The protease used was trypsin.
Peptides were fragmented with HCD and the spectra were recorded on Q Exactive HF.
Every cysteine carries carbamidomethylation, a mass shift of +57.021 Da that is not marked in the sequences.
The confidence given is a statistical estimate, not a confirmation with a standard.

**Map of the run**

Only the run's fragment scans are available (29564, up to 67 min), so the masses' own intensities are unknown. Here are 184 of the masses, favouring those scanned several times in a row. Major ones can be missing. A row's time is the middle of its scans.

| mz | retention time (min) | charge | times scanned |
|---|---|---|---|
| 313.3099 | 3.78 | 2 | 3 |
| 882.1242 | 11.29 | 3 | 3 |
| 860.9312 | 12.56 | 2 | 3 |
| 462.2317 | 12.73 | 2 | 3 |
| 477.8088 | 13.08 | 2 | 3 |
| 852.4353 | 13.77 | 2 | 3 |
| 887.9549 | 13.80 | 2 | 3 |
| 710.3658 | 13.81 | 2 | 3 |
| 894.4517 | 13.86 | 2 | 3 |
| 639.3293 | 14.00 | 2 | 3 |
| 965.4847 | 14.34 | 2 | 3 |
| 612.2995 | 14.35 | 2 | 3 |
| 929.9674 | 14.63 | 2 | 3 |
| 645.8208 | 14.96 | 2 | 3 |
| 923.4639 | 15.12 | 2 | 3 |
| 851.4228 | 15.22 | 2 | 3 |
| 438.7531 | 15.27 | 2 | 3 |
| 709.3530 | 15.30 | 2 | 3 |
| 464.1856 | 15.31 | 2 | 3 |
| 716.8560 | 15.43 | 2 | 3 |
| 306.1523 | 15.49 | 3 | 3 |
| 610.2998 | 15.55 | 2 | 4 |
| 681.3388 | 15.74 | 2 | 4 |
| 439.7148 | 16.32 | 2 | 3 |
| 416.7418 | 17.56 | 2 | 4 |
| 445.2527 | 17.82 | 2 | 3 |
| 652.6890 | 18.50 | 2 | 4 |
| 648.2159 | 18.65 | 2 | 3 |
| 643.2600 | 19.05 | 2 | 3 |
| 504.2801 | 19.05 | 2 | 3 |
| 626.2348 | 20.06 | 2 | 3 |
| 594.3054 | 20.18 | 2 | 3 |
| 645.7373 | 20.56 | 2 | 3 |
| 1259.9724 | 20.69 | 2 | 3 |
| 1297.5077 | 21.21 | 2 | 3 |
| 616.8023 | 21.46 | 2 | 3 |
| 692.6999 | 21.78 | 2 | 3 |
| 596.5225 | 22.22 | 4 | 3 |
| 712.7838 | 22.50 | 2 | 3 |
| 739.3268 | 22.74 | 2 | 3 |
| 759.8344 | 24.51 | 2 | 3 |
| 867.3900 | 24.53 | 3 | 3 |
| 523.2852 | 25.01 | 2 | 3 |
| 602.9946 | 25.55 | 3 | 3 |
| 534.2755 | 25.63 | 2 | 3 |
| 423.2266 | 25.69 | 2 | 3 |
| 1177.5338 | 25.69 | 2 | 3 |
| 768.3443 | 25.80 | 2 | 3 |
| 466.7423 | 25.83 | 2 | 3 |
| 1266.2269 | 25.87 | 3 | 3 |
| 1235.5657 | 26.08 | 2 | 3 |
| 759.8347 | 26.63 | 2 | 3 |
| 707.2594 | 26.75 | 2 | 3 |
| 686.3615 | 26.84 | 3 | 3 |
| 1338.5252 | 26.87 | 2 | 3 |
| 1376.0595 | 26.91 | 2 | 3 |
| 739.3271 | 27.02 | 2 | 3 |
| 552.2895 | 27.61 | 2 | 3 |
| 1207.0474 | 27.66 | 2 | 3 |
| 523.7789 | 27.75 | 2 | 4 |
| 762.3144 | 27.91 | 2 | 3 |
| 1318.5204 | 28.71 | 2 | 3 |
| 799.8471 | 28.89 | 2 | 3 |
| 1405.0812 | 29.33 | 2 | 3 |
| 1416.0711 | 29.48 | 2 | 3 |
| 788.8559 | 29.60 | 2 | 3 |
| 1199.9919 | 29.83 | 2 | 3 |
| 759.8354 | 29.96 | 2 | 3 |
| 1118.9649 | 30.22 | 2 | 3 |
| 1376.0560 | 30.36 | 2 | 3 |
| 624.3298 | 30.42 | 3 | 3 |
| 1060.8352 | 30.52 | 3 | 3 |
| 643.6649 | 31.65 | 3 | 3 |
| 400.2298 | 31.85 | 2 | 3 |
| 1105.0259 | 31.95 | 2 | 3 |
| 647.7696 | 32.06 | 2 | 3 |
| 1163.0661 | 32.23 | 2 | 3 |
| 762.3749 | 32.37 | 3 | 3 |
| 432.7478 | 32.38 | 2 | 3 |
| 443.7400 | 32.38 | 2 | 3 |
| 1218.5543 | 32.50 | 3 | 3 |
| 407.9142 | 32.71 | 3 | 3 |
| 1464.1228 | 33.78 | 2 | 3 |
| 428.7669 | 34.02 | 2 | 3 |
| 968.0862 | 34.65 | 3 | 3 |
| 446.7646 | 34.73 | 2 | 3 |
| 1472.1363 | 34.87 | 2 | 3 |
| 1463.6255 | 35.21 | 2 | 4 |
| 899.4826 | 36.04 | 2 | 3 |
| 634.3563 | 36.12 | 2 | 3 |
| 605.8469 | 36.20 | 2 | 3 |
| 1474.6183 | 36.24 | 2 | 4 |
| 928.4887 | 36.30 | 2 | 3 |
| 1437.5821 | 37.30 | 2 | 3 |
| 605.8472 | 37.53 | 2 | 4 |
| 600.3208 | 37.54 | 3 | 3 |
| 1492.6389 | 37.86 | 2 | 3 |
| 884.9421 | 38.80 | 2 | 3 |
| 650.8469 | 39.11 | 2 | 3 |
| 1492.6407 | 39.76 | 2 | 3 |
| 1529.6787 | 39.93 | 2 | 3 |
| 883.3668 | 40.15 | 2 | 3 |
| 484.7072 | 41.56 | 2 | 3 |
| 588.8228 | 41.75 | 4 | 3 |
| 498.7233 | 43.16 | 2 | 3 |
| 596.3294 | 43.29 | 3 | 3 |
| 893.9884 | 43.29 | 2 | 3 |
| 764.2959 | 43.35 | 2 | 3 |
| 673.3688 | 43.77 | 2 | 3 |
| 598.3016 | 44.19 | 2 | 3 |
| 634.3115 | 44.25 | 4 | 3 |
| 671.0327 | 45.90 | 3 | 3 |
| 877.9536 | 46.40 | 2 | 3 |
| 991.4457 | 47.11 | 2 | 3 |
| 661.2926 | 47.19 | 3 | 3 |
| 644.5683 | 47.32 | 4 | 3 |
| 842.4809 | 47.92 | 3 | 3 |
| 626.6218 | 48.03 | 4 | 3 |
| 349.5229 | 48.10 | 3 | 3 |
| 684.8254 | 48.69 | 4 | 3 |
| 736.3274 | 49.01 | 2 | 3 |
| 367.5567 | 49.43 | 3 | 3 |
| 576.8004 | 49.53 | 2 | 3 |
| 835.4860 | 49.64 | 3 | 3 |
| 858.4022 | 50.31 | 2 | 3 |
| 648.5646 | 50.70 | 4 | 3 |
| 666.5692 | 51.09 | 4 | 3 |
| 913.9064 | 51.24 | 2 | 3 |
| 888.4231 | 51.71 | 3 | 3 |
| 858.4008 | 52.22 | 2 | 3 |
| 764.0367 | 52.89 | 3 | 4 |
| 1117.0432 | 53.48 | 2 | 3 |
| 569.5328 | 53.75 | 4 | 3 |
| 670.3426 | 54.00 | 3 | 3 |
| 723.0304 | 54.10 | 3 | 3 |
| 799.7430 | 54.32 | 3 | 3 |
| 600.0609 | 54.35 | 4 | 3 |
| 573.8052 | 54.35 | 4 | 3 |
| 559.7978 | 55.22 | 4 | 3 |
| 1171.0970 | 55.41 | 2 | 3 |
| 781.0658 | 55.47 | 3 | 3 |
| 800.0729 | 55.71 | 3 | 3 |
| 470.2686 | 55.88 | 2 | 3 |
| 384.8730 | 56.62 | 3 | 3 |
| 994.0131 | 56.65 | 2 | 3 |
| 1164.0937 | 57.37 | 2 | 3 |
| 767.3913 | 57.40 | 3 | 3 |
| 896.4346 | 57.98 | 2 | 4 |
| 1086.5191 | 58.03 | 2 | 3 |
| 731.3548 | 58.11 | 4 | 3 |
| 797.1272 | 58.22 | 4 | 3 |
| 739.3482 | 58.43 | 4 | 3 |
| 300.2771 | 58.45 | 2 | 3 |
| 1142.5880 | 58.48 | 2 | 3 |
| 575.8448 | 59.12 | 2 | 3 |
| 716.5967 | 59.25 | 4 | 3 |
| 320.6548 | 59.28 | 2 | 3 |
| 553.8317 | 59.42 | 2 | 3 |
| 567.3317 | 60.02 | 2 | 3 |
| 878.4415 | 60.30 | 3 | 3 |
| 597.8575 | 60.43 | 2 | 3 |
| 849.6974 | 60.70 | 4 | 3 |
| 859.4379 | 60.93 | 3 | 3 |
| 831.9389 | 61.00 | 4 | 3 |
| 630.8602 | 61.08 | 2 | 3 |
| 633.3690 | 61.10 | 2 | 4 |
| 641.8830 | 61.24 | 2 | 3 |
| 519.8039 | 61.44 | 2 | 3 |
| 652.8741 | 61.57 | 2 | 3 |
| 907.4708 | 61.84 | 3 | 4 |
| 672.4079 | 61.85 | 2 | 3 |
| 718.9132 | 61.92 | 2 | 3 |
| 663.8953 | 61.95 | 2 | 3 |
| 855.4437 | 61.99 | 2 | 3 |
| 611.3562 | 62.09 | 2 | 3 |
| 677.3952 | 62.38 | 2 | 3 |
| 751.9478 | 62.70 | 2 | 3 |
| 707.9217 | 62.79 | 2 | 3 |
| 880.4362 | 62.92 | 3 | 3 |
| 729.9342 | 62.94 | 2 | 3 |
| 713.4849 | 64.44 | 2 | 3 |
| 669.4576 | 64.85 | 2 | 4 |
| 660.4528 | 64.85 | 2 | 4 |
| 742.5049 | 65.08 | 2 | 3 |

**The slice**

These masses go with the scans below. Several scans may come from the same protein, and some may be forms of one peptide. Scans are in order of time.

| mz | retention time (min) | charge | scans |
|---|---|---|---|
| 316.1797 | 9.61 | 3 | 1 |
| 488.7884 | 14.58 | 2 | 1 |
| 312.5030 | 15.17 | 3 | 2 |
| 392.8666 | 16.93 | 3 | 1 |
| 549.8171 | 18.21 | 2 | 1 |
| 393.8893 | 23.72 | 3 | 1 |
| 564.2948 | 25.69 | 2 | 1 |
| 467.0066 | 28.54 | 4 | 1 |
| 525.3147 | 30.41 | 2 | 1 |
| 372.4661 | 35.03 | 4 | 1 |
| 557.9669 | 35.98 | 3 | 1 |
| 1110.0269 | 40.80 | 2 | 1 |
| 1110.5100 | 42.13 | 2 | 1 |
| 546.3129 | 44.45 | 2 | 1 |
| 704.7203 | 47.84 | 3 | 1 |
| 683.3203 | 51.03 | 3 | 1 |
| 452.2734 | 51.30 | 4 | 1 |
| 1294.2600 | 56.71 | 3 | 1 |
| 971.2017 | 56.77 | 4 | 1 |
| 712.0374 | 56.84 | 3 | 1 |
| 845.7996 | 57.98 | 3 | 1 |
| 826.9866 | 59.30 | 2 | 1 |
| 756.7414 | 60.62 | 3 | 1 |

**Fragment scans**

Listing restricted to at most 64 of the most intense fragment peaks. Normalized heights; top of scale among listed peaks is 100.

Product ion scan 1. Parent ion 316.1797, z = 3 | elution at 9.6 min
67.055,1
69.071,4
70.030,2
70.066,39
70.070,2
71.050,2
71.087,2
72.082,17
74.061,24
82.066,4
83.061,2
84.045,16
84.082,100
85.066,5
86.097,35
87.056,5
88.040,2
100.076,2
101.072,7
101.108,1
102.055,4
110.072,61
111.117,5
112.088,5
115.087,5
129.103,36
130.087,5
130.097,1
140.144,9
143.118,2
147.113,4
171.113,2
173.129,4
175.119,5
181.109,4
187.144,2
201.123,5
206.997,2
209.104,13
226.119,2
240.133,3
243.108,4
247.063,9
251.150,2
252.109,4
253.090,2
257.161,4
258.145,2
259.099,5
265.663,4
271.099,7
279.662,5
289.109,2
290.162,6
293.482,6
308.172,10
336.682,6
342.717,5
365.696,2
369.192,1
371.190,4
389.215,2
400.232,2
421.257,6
Fragment matches: y1 147.113 | y1^2+ 74.061 | y3 389.215 | b2 209.104 | b3 308.172 | b4 421.257 | b5^2+ 279.662 | b6^2+ 336.682 | y1-H2O 129.103 | y1-NH3 130.087 | y2-H2O 257.161 | y2-NH3 258.145 | b3-H2O 290.162 | a2 181.109 | imm(V) 72.082 | imm(Q-NH3) 84.045 | imm(K-NH3) 84.082 | imm(L/I) 86.097 | imm(N) 87.056 | imm(Q) 101.072 | imm(K) 101.108 | imm(H) 110.072
Likeliest peptide: HAVLHNQK [95%]

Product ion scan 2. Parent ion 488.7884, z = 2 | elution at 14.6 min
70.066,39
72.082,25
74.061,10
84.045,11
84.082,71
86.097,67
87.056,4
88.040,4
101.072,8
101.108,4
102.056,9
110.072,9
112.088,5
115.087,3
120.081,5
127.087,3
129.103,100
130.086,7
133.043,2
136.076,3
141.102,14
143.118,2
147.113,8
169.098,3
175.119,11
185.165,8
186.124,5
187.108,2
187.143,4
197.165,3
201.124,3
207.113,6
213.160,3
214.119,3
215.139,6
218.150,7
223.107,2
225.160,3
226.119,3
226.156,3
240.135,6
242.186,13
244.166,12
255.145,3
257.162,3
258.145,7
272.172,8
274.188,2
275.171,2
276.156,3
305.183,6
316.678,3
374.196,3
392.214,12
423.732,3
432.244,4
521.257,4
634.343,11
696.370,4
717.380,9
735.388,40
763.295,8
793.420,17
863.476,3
Fragment matches: y1 147.113 | y2 218.150 | y3 305.183 | y4 392.214 | y5 521.257 | y6 634.343 | y7 735.388 | y8 863.476 | y8^2+ 432.244 | b2 242.186 | y1-H2O 129.103 | y1-NH3 130.086 | y2-NH3 201.124 | y7-H2O 717.380 | y8-NH3^2+ 423.732 | b2-NH3 225.160 | imm(T) 74.061 | imm(E-H2O) 84.045 | imm(K-NH3) 84.082 | imm(L/I) 86.097 | imm(K) 101.108 | imm(E) 102.056
Likeliest peptide: LKTLESSAK [99%]

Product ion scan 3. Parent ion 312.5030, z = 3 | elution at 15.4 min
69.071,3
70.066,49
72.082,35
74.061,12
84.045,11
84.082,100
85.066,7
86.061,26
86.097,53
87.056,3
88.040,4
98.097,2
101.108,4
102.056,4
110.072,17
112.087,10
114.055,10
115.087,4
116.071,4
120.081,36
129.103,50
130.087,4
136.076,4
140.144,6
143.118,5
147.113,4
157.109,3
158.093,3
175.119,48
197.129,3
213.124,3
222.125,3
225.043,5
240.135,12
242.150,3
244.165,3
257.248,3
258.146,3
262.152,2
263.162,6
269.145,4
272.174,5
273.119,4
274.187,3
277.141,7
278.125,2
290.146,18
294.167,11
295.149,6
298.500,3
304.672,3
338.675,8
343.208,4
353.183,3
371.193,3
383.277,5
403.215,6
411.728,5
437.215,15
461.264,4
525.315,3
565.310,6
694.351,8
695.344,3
Fragment matches: y1 175.119 | y2 290.146 | y3 437.215 | y4 565.310 | y5 694.351 | y6^2+ 411.728 | b1 114.055 | b2 242.150 | b3 371.193 | y1-H2O 157.109 | y1-NH3 158.093 | y2-NH3 273.119 | y5-H2O^2+ 338.675 | y6-NH3^2+ 403.215 | b3-H2O 353.183 | a1 86.061 | imm(E-H2O) 84.045 | imm(K-NH3) 84.082 | imm(D) 88.040 | imm(K) 101.108 | imm(E) 102.056 | imm(R-NH3) 112.087 | imm(F) 120.081
Likeliest peptide: (+42.01)-AKEKFDR [99%]

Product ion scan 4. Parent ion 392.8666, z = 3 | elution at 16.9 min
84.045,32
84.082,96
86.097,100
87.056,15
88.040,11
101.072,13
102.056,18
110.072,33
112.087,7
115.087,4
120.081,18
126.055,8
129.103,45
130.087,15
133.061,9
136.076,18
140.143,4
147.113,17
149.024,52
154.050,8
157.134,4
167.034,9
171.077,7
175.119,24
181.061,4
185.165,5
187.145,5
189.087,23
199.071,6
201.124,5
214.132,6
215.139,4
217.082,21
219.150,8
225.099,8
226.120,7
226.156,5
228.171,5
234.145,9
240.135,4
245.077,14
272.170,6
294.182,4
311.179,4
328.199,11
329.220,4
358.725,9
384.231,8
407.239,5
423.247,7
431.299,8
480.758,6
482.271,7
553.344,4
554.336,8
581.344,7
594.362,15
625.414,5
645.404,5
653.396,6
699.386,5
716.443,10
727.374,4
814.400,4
Fragment matches: y1 147.113 | y2 234.145 | y6 645.404 | y7 716.443 | y7^2+ 358.725 | y8^2+ 423.247 | y9^2+ 480.758 | b2 217.082 | y1-H2O 129.103 | y1-NH3 130.087 | b2-H2O 199.071 | a2 189.087 | imm(E-H2O) 84.045 | imm(K-NH3) 84.082 | imm(L/I) 86.097 | imm(D) 88.040 | imm(E) 102.056 | imm(R-NH3) 112.087
Likeliest peptide: SEDEAIRAASK [99%]

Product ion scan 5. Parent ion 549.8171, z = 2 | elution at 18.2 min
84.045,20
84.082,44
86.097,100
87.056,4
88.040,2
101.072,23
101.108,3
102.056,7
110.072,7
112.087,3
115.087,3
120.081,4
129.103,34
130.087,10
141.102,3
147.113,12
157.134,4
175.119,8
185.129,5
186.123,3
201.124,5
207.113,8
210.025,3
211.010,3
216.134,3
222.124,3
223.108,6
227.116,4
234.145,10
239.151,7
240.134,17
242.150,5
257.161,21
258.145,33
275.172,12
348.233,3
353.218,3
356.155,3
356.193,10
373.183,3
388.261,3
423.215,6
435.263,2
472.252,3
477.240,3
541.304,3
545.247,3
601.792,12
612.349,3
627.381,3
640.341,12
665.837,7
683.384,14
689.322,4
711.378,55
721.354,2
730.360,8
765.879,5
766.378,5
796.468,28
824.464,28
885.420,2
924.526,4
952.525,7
Fragment matches: y1 147.113 | y2 275.172 | y6 627.381 | b3 373.183 | b4 472.252 | b6 640.341 | b7 711.378 | b7^2+ 356.193 | b8 824.464 | b9 952.525 | y1-H2O 129.103 | y1-NH3 130.087 | y2-H2O 257.161 | y2-NH3 258.145 | b2-NH3 227.116 | b3-NH3 356.155 | a6 612.349 | a7 683.384 | a8 796.468 | a9 924.526 | p-NH3^2+ 541.304 | int AI-CO 157.134 | int AI 185.129 | int PAA 240.134 | int IQ 242.150 | int PAAI 353.218 | imm(E-H2O) 84.045 | imm(K-NH3) 84.082 | imm(L/I) 86.097 | imm(Q) 101.072 | imm(K) 101.108 | imm(E) 102.056 | imm(R-NH3) 112.087
Likeliest peptide: SREVPAAIQK [99%]

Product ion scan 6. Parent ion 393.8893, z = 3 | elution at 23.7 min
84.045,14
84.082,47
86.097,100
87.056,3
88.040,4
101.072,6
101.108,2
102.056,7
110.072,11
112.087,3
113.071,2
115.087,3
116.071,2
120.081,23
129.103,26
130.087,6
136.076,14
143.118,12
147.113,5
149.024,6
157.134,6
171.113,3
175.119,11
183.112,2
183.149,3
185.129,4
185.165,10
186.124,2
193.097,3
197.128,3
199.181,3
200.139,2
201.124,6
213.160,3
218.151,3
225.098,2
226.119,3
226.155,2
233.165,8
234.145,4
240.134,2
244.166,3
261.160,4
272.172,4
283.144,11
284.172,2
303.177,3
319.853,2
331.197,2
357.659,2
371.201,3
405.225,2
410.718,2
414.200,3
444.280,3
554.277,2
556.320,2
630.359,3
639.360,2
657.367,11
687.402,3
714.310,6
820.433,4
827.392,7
Fragment matches: y1 147.113 | y2 284.172 | y3 371.201 | y5 556.320 | y6 657.367 | y7 820.433 | y7^2+ 410.718 | b2 213.160 | y1-H2O 129.103 | y1-NH3 130.087 | y6-H2O 639.360 | a2 185.165 | int GK 186.124 | int SH 225.098 | int LF-CO 233.165 | int LF 261.160 | imm(K-NH3) 84.082 | imm(L/I) 86.097 | imm(K) 101.108 | imm(H) 110.072 | imm(F) 120.081 | imm(Y) 136.076
Likeliest peptide: VLFYTGKSHK [99%]

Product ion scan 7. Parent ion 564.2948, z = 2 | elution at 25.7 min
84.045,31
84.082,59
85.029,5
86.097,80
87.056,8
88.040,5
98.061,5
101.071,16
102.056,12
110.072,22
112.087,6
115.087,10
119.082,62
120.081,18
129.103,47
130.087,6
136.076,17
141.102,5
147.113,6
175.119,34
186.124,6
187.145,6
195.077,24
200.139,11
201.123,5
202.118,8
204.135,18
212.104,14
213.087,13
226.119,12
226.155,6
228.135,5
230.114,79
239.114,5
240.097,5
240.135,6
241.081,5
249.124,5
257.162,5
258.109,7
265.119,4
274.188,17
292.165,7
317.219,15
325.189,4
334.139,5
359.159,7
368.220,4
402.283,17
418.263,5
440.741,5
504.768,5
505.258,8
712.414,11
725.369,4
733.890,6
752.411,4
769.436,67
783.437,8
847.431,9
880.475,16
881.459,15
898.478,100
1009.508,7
Fragment matches: y1 175.119 | y2 274.188 | y3 402.283 | y5 712.414 | y6 769.436 | y7 898.478 | b2 230.114 | b3 359.159 | y2-NH3 257.162 | y6-NH3 752.411 | y7-H2O 880.475 | y7-NH3 881.459 | y7-H2O^2+ 440.741 | y8-NH3 1009.508 | y8-H2O^2+ 504.768 | y8-NH3^2+ 505.258 | b2-H2O 212.104 | b2-NH3 213.087 | a2 202.118 | int QE-H2O 240.097 | int QE 258.109 | int YK 292.165 | int EGF 334.139 | imm(E-H2O) 84.045 | imm(K-NH3) 84.082 | imm(Q) 101.071 | imm(E) 102.056 | imm(R-NH3) 112.087 | imm(F) 120.081 | imm(Y) 136.076
Likeliest peptide: TQEGFYKVR [99%]

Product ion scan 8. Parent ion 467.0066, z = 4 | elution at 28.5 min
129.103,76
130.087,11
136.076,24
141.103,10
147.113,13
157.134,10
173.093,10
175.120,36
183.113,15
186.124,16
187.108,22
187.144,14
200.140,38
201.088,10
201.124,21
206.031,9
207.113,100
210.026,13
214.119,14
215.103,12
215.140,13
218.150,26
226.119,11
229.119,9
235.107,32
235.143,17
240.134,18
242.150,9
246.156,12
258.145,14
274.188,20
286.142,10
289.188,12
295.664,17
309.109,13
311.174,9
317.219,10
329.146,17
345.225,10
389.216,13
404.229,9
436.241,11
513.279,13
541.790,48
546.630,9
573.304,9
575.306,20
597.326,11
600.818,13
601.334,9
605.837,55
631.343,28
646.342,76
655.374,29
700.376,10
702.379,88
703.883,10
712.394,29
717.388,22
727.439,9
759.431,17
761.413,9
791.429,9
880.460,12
Fragment matches: y1 175.120 | y2 274.188 | y3 345.225 | y8^2+ 436.241 | y10^2+ 513.279 | y11^2+ 541.790 | y12^2+ 605.837 | y12^3+ 404.229 | y13^2+ 655.374 | y14^2+ 712.394 | y16^3+ 546.630 | y6-NH3 700.376 | y12-NH3^2+ 597.326 | y14-NH3^2+ 703.883 | a2 200.140 | int SAV-H2O 240.134 | int SAV 258.145 | int DVN 329.146
Likeliest peptide: NLDVNVKGPGPGRESAVR [99%]
Apparently also in the isolation window: GDLAEEVAK (2+, m/z 466.24): y1 147.113 | y2 218.150 | b3 286.142 | y3 317.219 | y5 575.306 | y6 646.342 | y7 759.431

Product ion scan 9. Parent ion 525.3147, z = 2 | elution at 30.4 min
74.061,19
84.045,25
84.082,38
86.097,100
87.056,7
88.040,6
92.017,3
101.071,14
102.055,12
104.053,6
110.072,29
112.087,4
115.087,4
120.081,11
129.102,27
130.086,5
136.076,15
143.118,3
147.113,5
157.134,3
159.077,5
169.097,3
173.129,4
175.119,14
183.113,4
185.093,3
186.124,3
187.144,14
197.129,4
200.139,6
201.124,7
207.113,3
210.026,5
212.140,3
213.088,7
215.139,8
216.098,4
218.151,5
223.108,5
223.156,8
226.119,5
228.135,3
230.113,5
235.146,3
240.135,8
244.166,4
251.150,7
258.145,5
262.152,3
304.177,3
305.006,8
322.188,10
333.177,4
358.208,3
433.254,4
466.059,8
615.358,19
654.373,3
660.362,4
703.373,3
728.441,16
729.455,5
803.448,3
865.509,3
Fragment matches: y1 175.119 | y6 615.358 | y7 728.441 | y8 865.509 | y8^2+ 433.254 | b3 322.188 | b3-H2O 304.177 | a2 157.134 | imm(Q-NH3) 84.045 | imm(L/I) 86.097 | imm(Q) 101.071 | imm(H) 110.072 | imm(R-NH3) 112.087
Likeliest peptide: ALHLGAQAIR [90%]

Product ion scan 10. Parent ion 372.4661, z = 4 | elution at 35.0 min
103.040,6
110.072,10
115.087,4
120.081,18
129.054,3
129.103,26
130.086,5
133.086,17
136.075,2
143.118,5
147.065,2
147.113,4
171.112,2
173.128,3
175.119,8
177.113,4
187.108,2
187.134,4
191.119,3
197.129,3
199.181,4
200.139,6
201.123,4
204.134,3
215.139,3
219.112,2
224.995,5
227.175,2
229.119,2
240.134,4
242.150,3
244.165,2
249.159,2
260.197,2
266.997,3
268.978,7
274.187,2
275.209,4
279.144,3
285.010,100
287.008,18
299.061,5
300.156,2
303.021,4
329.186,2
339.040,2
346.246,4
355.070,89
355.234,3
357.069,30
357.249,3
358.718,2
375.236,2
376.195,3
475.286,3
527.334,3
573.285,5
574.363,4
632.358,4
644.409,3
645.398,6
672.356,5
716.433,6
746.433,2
Fragment matches: y1 147.113 | y2 275.209 | y3 346.246 | y4 475.286 | y5 574.363 | y6 645.398 | y7 716.433 | y7^2+ 358.718 | b2 201.123 | b5 573.285 | b6 672.356 | y1-H2O 129.103 | y1-NH3 130.086 | a2 173.128
Likeliest peptide: VTKEDVVAAVEAKK [90%]

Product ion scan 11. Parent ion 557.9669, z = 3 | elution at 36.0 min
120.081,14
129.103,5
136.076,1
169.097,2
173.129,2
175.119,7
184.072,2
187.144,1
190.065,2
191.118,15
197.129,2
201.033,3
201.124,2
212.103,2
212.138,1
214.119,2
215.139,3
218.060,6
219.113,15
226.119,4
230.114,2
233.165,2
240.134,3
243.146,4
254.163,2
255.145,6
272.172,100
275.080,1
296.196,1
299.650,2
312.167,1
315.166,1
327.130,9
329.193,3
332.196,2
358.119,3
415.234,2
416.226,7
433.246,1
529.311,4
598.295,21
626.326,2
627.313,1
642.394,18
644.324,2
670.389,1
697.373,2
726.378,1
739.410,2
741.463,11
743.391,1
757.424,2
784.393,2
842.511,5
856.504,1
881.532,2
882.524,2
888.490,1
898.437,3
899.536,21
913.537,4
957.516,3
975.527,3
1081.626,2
Fragment matches: y1 175.119 | y2 272.172 | y5 598.295 | y5^2+ 299.650 | y7 784.393 | y8 898.437 | b2 219.113 | b3 332.196 | b4 433.246 | b8 888.490 | b9 975.527 | y2-H2O 254.163 | y2-NH3 255.145 | b4-H2O 415.234 | b7-NH3 757.424 | b9-H2O 957.516 | a2 191.118 | int TV-CO 173.129 | int IT-CO 187.144 | int VP 197.129 | int TV 201.124 | int PN 212.103 | int VN 214.119 | int IT 215.139 | int NK 243.146 | int TVN 315.166 | int PND 327.130 | imm(F) 120.081
Likeliest peptide: AFITVNKNSVPNDPR [99%]
Apparently also in the isolation window: GCGTVLLSGPR (2+, m/z 558.80): b2 218.060 | b3 275.080 | y3 329.193 | y4 416.226 | y5 529.311 | y6 642.394 | y7 741.463 | y8 842.511 | y9 899.536

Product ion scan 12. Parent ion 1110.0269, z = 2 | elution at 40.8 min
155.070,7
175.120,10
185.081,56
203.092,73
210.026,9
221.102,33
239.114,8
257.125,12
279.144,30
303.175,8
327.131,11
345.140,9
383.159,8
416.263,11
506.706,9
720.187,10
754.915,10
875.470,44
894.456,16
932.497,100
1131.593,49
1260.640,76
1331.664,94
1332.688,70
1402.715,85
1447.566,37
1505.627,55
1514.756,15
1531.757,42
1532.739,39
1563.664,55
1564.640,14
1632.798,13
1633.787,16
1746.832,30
Fragment matches: y1 175.120 | y2 303.175 | y3 416.263 | y7 875.470 | y8 932.497 | y10 1131.593 | y11 1260.640 | y12 1331.664 | y13 1402.715 | y14 1531.757 | y15 1632.798 | y16 1746.832 | b3 345.140 | b3-H2O 327.131 | int QQ 257.125
Likeliest peptide: TDQQNTEAAEAQGPQFSLQR [99%]

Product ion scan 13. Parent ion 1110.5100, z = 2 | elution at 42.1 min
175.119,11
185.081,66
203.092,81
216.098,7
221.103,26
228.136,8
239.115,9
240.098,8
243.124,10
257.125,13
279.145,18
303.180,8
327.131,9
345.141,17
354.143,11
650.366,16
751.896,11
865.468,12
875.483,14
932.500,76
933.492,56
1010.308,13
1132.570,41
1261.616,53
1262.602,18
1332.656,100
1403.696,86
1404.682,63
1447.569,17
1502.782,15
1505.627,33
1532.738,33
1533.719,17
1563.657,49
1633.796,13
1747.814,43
Relative to scan 12, the neutral mass is about 0.97 Da heavier. The peaks in common include that scan's b3, y1, y2, y7 and y8. Moved by the same mass: scan 12's y10 to 1132.570, y11 to 1261.616, y12 to 1332.656, y13 to 1403.696, y14 to 1532.738.
Fragment matches: y1 175.119 | y2 303.180 | y5 650.366 | y7 875.483 | y8 932.500 | y10 1132.570 | y11 1261.616 | y12 1332.656 | y13 1403.696 | y14 1532.738 | y15 1633.796 | y16 1747.814 | b3 345.141 | b3-H2O 327.131 | int NT 216.098 | int QQ 257.125
Likeliest peptide: TDQQNTEAAEAQ(+0.98)GPQFSLQR [95%]

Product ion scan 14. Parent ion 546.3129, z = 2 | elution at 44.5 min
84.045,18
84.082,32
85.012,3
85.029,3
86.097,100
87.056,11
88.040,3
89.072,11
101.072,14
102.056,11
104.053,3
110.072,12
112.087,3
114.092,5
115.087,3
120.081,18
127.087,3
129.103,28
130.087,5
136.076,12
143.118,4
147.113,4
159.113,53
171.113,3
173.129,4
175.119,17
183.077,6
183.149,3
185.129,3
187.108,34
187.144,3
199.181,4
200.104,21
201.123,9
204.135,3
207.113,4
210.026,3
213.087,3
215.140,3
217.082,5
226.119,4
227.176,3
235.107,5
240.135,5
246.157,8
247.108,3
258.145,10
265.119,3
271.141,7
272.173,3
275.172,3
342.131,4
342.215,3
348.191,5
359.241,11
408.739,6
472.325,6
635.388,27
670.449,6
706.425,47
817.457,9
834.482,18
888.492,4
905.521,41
Fragment matches: y1 175.119 | y2 246.157 | y3 359.241 | y4 472.325 | y5 635.388 | y6 706.425 | y7 834.482 | y8 905.521 | b2 187.108 | b3 258.145 | y3-NH3 342.215 | y7-NH3 817.457 | y8-NH3 888.492 | b3-H2O 240.135 | a2 159.113 | int VA-CO 143.118 | int VA 171.113 | int LA 185.129 | int LL-CO 199.181 | int AQ 200.104 | int AY-CO 207.113 | int LL 227.176 | int AY 235.107 | int AQA 271.141 | int AYL 348.191 | imm(Q-NH3) 84.045 | imm(L/I) 86.097 | imm(Q) 101.072 | imm(R-NH3) 112.087 | imm(Y) 136.076
Likeliest peptide: SVAQAYLLAR [99%]

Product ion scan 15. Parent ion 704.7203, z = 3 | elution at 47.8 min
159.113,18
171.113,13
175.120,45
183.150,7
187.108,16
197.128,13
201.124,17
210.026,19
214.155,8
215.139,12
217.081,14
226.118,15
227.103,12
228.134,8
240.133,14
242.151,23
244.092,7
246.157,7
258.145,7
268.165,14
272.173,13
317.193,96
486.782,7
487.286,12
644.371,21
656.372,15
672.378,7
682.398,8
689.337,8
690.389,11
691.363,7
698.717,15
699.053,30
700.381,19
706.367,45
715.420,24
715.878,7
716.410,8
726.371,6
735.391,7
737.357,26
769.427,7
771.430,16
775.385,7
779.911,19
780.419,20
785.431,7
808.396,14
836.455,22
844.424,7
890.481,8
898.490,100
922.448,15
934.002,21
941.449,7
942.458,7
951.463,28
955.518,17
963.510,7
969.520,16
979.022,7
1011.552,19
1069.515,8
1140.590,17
Fragment matches: y1 175.120 | y2 246.157 | y3 317.193 | y6 644.371 | y7 715.420 | y9^2+ 486.782 | y12^2+ 672.378 | y13^2+ 715.878 | y14^2+ 779.911 | y15^2+ 836.455 | b2 171.113 | b6 682.398 | b7 769.427 | b9 1011.552 | b10 1140.590 | b16^2+ 898.490 | b17^2+ 934.002 | b18^2+ 969.520 | y9-NH3 955.518 | b13-NH3^2+ 726.371 | p-H2O^3+ 698.717 | p-NH3^3+ 699.053 | int SL 201.124 | int LQ-CO 214.155 | int LQ 242.151 | y14^2+ iso1 780.419
Likeliest peptide: AVNRLQSLEETRAVIDAAR [99%]

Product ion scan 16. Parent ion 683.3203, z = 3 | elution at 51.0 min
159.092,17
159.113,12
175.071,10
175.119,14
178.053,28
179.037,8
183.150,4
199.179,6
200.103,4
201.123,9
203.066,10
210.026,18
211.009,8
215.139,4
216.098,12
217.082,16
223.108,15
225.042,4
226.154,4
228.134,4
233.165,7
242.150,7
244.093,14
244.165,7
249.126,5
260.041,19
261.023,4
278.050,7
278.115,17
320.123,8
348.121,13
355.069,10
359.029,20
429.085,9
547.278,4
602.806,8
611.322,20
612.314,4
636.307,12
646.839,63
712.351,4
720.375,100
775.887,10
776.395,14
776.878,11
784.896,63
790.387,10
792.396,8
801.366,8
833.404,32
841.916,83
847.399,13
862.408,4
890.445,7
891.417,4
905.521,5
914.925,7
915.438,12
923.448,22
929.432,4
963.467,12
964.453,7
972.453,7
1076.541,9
Fragment matches: y1 175.119 | y5 636.307 | y10^2+ 611.322 | y11^2+ 646.839 | y12^2+ 720.375 | y13^2+ 784.896 | y14^2+ 841.916 | y15^2+ 923.448 | b2 203.066 | y8-NH3 963.467 | y9-NH3 1076.541 | y10-NH3^2+ 602.806 | y13-H2O^2+ 775.887 | y14-NH3^2+ 833.404 | b3-H2O 348.121 | a2 175.071 | int AQ 200.103 | int LT 215.139 | int NE-CO 216.098 | int QL 242.150 | int NE 244.093 | int YN 278.115 | y13-H2O^2+ iso1 776.395
Likeliest peptide: DSYNEFAQLTSRYPNSR [99%]

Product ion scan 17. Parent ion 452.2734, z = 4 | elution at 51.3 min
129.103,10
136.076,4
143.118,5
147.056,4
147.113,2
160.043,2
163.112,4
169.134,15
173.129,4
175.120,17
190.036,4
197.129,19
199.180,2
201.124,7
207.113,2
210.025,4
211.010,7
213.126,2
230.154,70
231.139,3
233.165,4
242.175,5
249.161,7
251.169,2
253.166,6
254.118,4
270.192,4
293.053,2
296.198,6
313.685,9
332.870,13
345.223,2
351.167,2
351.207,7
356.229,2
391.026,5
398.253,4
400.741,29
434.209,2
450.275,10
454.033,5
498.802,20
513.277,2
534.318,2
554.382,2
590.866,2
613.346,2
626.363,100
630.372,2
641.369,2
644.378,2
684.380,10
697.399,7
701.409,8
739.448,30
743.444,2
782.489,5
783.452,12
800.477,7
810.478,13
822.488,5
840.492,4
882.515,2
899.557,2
Fragment matches: y1 175.120 | y4^2+ 251.169 | y5 630.372 | y6 701.409 | y6^2+ 351.207 | y7 800.477 | y7^2+ 400.741 | y8 899.557 | y8^2+ 450.275 | y9^2+ 498.802 | y9^3+ 332.870 | y10^2+ 534.318 | y11^2+ 590.866 | b2 270.192 | b3 398.253 | b5 626.363 | b5^2+ 313.685 | b6 739.448 | b7 810.478 | y5-NH3 613.346 | y6-NH3 684.380 | y7-NH3 783.452 | y8-NH3 882.515 | b2-NH3 253.166 | b12-H2O^2+ 644.378 | a7 782.489 | int PV-CO 169.134 | int PV 197.129 | int PVV 296.198 | int RQLD 513.277
Likeliest peptide: IRQLDIAPVVAEAVRR [99%]

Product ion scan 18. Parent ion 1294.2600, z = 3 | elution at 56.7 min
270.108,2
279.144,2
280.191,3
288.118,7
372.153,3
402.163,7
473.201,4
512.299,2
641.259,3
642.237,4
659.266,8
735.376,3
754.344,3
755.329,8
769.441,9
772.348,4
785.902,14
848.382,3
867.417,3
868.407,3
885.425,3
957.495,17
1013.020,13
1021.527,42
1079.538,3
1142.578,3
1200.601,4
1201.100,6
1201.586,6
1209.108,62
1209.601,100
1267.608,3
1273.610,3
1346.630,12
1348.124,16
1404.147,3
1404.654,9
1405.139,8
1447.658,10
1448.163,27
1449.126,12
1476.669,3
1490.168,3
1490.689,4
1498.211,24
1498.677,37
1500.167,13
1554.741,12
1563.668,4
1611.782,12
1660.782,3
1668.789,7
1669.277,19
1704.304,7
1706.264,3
Fragment matches: y6 769.441 | y12^2+ 735.376 | y13^2+ 785.902 | y16^2+ 957.495 | y17^2+ 1021.527 | y20^2+ 1209.108 | y22^2+ 1346.630 | y23^2+ 1404.147 | y24^2+ 1447.658 | y26^2+ 1554.741 | y28^2+ 1668.789 | y29^2+ 1704.304 | b3 288.118 | b4 402.163 | b5 473.201 | b7 659.266 | b8 772.348 | b9 885.425 | y17-NH3^2+ 1013.020 | y20-NH3^2+ 1200.601 | b3-H2O 270.108 | b7-H2O 641.259 | b7-NH3 642.237 | b8-H2O 754.344 | b8-NH3 755.329 | b9-H2O 867.417 | b9-NH3 868.407 | int DANA 372.153 | y20-NH3^2+ iso1 1201.100 | y20^2+ iso1 1209.601 | y23^2+ iso1 1404.654 | y24^2+ iso1 1448.163 | y28^2+ iso1 1669.277
Likeliest peptide: TDANAADLLTSDCDPYDQPFVTGERTQEGFYKVR as its M+1 isotope [90%]

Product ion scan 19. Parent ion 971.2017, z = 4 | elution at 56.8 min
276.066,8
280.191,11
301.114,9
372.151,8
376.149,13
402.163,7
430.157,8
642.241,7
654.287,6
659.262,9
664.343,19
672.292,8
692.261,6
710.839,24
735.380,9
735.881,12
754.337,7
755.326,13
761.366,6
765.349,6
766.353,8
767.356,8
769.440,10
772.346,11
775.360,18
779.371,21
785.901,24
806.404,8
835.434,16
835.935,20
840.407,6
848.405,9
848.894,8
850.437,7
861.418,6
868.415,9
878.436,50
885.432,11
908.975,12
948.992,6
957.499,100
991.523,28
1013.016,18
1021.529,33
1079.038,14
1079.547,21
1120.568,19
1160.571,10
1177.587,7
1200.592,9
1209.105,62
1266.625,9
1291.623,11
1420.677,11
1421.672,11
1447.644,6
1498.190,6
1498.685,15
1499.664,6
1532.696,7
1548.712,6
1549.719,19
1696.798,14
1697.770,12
Fragment matches: y6 769.440 | y12^2+ 735.380 | y13^2+ 785.901 | y14^2+ 835.434 | y15^2+ 908.975 | y16^2+ 957.499 | y17^2+ 1021.529 | y18^2+ 1079.038 | y19^2+ 1160.571 | y20^2+ 1209.105 | y20^3+ 806.404 | y21^2+ 1266.625 | y24^2+ 1447.644 | y25^2+ 1498.190 | b4 402.163 | b7 659.262 | b8 772.346 | b9 885.432 | y16-NH3^2+ 948.992 | y17-NH3^2+ 1013.016 | y20-NH3^2+ 1200.592 | b7-NH3 642.241 | b8-H2O 754.337 | b8-NH3 755.326 | b9-NH3 868.415 | int DC 276.066 | int DAN 301.114 | int DANA 372.151 | int DPY 376.149 | y12^2+ iso1 735.881 | y14^2+ iso1 835.935 | y18^2+ iso1 1079.547 | y25^2+ iso1 1498.685
Likeliest peptide: TDANAADLLTSDCDPYDQPFVTGERTQEGFYKVR as its M+2 isotope [90%]

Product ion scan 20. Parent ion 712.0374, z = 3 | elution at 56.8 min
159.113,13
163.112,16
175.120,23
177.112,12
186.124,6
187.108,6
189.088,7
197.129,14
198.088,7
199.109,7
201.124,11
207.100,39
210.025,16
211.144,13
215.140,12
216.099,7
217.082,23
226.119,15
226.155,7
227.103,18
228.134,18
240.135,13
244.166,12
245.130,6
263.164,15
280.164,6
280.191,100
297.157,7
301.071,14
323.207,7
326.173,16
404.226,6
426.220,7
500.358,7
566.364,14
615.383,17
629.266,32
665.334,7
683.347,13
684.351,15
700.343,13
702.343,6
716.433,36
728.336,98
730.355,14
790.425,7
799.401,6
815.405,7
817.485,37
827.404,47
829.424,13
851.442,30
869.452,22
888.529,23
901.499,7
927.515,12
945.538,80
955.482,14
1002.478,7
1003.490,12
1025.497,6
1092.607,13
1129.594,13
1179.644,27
Fragment matches: y1 175.120 | y4 500.358 | y5 615.383 | y6 716.433 | y7 817.485 | y8 888.529 | y9 945.538 | y10 1092.607 | y11 1179.644 | b6 629.266 | b7 728.336 | b8 827.404 | b9 955.482 | y9-H2O 927.515 | a7 700.343 | int TD-CO 189.088 | int QS-H2O 198.088 | int QS 216.099 | int TD 217.082 | int VQ 228.134
Likeliest peptide: AGYHEAVVQSFGATTDLLVR [99%]

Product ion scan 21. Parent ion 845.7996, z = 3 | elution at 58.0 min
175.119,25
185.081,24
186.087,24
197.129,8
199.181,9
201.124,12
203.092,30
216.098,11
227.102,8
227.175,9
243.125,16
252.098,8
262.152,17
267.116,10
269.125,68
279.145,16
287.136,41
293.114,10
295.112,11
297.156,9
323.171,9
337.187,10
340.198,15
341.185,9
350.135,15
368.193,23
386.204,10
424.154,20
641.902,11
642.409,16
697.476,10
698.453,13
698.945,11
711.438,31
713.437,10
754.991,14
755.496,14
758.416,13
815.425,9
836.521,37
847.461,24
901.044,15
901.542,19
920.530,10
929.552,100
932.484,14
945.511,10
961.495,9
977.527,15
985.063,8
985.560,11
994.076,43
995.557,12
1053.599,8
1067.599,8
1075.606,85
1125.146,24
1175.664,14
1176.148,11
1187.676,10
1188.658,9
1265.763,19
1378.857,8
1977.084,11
Fragment matches: y1 175.119 | y6 697.476 | y12^2+ 641.902 | y13^2+ 698.453 | y14^2+ 754.991 | y15^2+ 836.521 | y16^2+ 901.044 | y17^2+ 929.552 | y18^2+ 994.076 | y19^2+ 1075.606 | y20^2+ 1125.146 | y21^2+ 1175.664 | b2 186.087 | b3 287.136 | b4 386.204 | y12-NH3 1265.763 | y13-NH3 1378.857 | y18-H2O^2+ 985.063 | y18-NH3^2+ 985.560 | b3-H2O 269.125 | b4-H2O 368.193 | int LL-CO 199.181 | int TV 201.124 | int NT 216.098 | int LL 227.175 | int YE 293.114 | int YEG 350.135 | y12^2+ iso1 642.409 | y14^2+ iso1 755.496 | y16^2+ iso1 901.542
Likeliest peptide: ANTVYEGEYLLGTSIARPLIAKR [99%]

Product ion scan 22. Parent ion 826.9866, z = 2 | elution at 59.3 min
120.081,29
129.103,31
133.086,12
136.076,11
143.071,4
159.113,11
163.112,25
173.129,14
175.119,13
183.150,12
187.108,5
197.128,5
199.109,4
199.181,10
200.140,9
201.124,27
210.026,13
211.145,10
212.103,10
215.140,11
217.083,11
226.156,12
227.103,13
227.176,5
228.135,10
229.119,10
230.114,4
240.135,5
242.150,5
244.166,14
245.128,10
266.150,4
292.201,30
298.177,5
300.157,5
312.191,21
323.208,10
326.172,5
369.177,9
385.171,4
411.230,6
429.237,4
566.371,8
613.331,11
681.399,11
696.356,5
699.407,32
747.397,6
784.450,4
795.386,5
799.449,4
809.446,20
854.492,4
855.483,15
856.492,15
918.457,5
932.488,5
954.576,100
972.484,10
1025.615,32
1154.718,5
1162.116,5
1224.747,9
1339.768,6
Fragment matches: y1 175.119 | y10 954.576 | y11 1025.615 | y13 1224.747 | y14 1339.768 | b2 201.124 | b4 429.237 | b7 699.407 | b4-H2O 411.230 | b7-H2O 681.399 | a2 173.129 | int IGA 242.150 | int LDA 300.157
Likeliest peptide: SLLDAKAPGIIGAITGR [90%]

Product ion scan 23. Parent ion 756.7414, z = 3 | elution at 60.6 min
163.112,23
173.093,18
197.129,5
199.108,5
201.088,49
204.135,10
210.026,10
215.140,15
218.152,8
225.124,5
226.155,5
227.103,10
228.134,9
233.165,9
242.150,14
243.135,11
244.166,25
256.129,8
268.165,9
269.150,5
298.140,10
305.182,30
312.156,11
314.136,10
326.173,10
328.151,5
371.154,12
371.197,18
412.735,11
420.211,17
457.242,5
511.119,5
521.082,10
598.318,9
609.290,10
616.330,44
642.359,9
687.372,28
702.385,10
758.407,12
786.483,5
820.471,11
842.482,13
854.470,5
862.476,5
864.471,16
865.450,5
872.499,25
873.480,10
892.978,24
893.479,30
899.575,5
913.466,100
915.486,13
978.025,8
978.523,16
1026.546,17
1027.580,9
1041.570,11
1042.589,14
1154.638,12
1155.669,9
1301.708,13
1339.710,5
Fragment matches: y2 204.135 | y3 305.182 | y4 420.211 | y6 616.330 | y7 687.372 | y9 913.466 | y9^2+ 457.242 | y10 1026.546 | y11 1154.638 | y12 1301.708 | y16^2+ 864.471 | y17^2+ 892.978 | y19^2+ 978.025 | b2 201.088 | b4 371.197 | y6-H2O 598.318 | y12-H2O^2+ 642.359 | a2 173.093 | int PV 197.129 | int PT 199.108 | int EL-CO 215.140 | int EL-H2O 225.124 | int PE 227.103 | int GLG 228.134 | int EL 243.135 | int GPT 256.129 | int LGP 268.165 | int PEA 298.140 | int PVD 312.156 | int PTD 314.136 | int GPTD 371.154 | int PEAPVD 609.290 | int PTDLFK 702.385 | y17^2+ iso1 893.479 | y19^2+ iso1 978.523
Likeliest peptide: AELGLGPTDLFKLPEAPVDTGK [99%]

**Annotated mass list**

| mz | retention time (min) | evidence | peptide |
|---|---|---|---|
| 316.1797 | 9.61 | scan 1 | HAVLHNQK |
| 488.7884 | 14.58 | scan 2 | LKTLESSAK |
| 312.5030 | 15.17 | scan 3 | (+42.01)-AKEKFDR |
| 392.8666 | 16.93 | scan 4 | SEDEAIRAASK |
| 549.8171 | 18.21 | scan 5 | SREVPAAIQK |
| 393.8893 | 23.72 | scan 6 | VLFYTGKSHK |
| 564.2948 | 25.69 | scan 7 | TQEGFYKVR |
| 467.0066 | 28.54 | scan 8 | NLDVNVKGPGPGRESAVR |
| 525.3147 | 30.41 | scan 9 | ALHLGAQAIR |
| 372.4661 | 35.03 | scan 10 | VTKEDVVAAVEAKK |
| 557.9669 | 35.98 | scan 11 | AFITVNKNSVPNDPR |
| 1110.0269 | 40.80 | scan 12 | TDQQNTEAAEAQGPQFSLQR |
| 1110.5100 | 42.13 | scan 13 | TDQQNTEAAEAQ(+0.98)GPQFSLQR |
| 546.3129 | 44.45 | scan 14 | SVAQAYLLAR |
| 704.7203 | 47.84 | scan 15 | AVNRLQSLEETRAVIDAAR |
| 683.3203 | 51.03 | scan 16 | DSYNEFAQLTSRYPNSR |
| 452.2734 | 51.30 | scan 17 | IRQLDIAPVVAEAVRR |
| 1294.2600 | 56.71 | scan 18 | TDANAADLLTSDCDPYDQPFVTGERTQEGFYKVR as its M+1 isotope |
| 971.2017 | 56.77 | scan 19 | TDANAADLLTSDCDPYDQPFVTGERTQEGFYKVR as its M+2 isotope |
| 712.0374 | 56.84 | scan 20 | AGYHEAVVQSFGATTDLLVR |
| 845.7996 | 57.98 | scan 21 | ANTVYEGEYLLGTSIARPLIAKR |
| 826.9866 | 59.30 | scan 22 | SLLDAKAPGIIGAITGR |
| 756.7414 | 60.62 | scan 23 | AELGLGPTDLFKLPEAPVDTGK |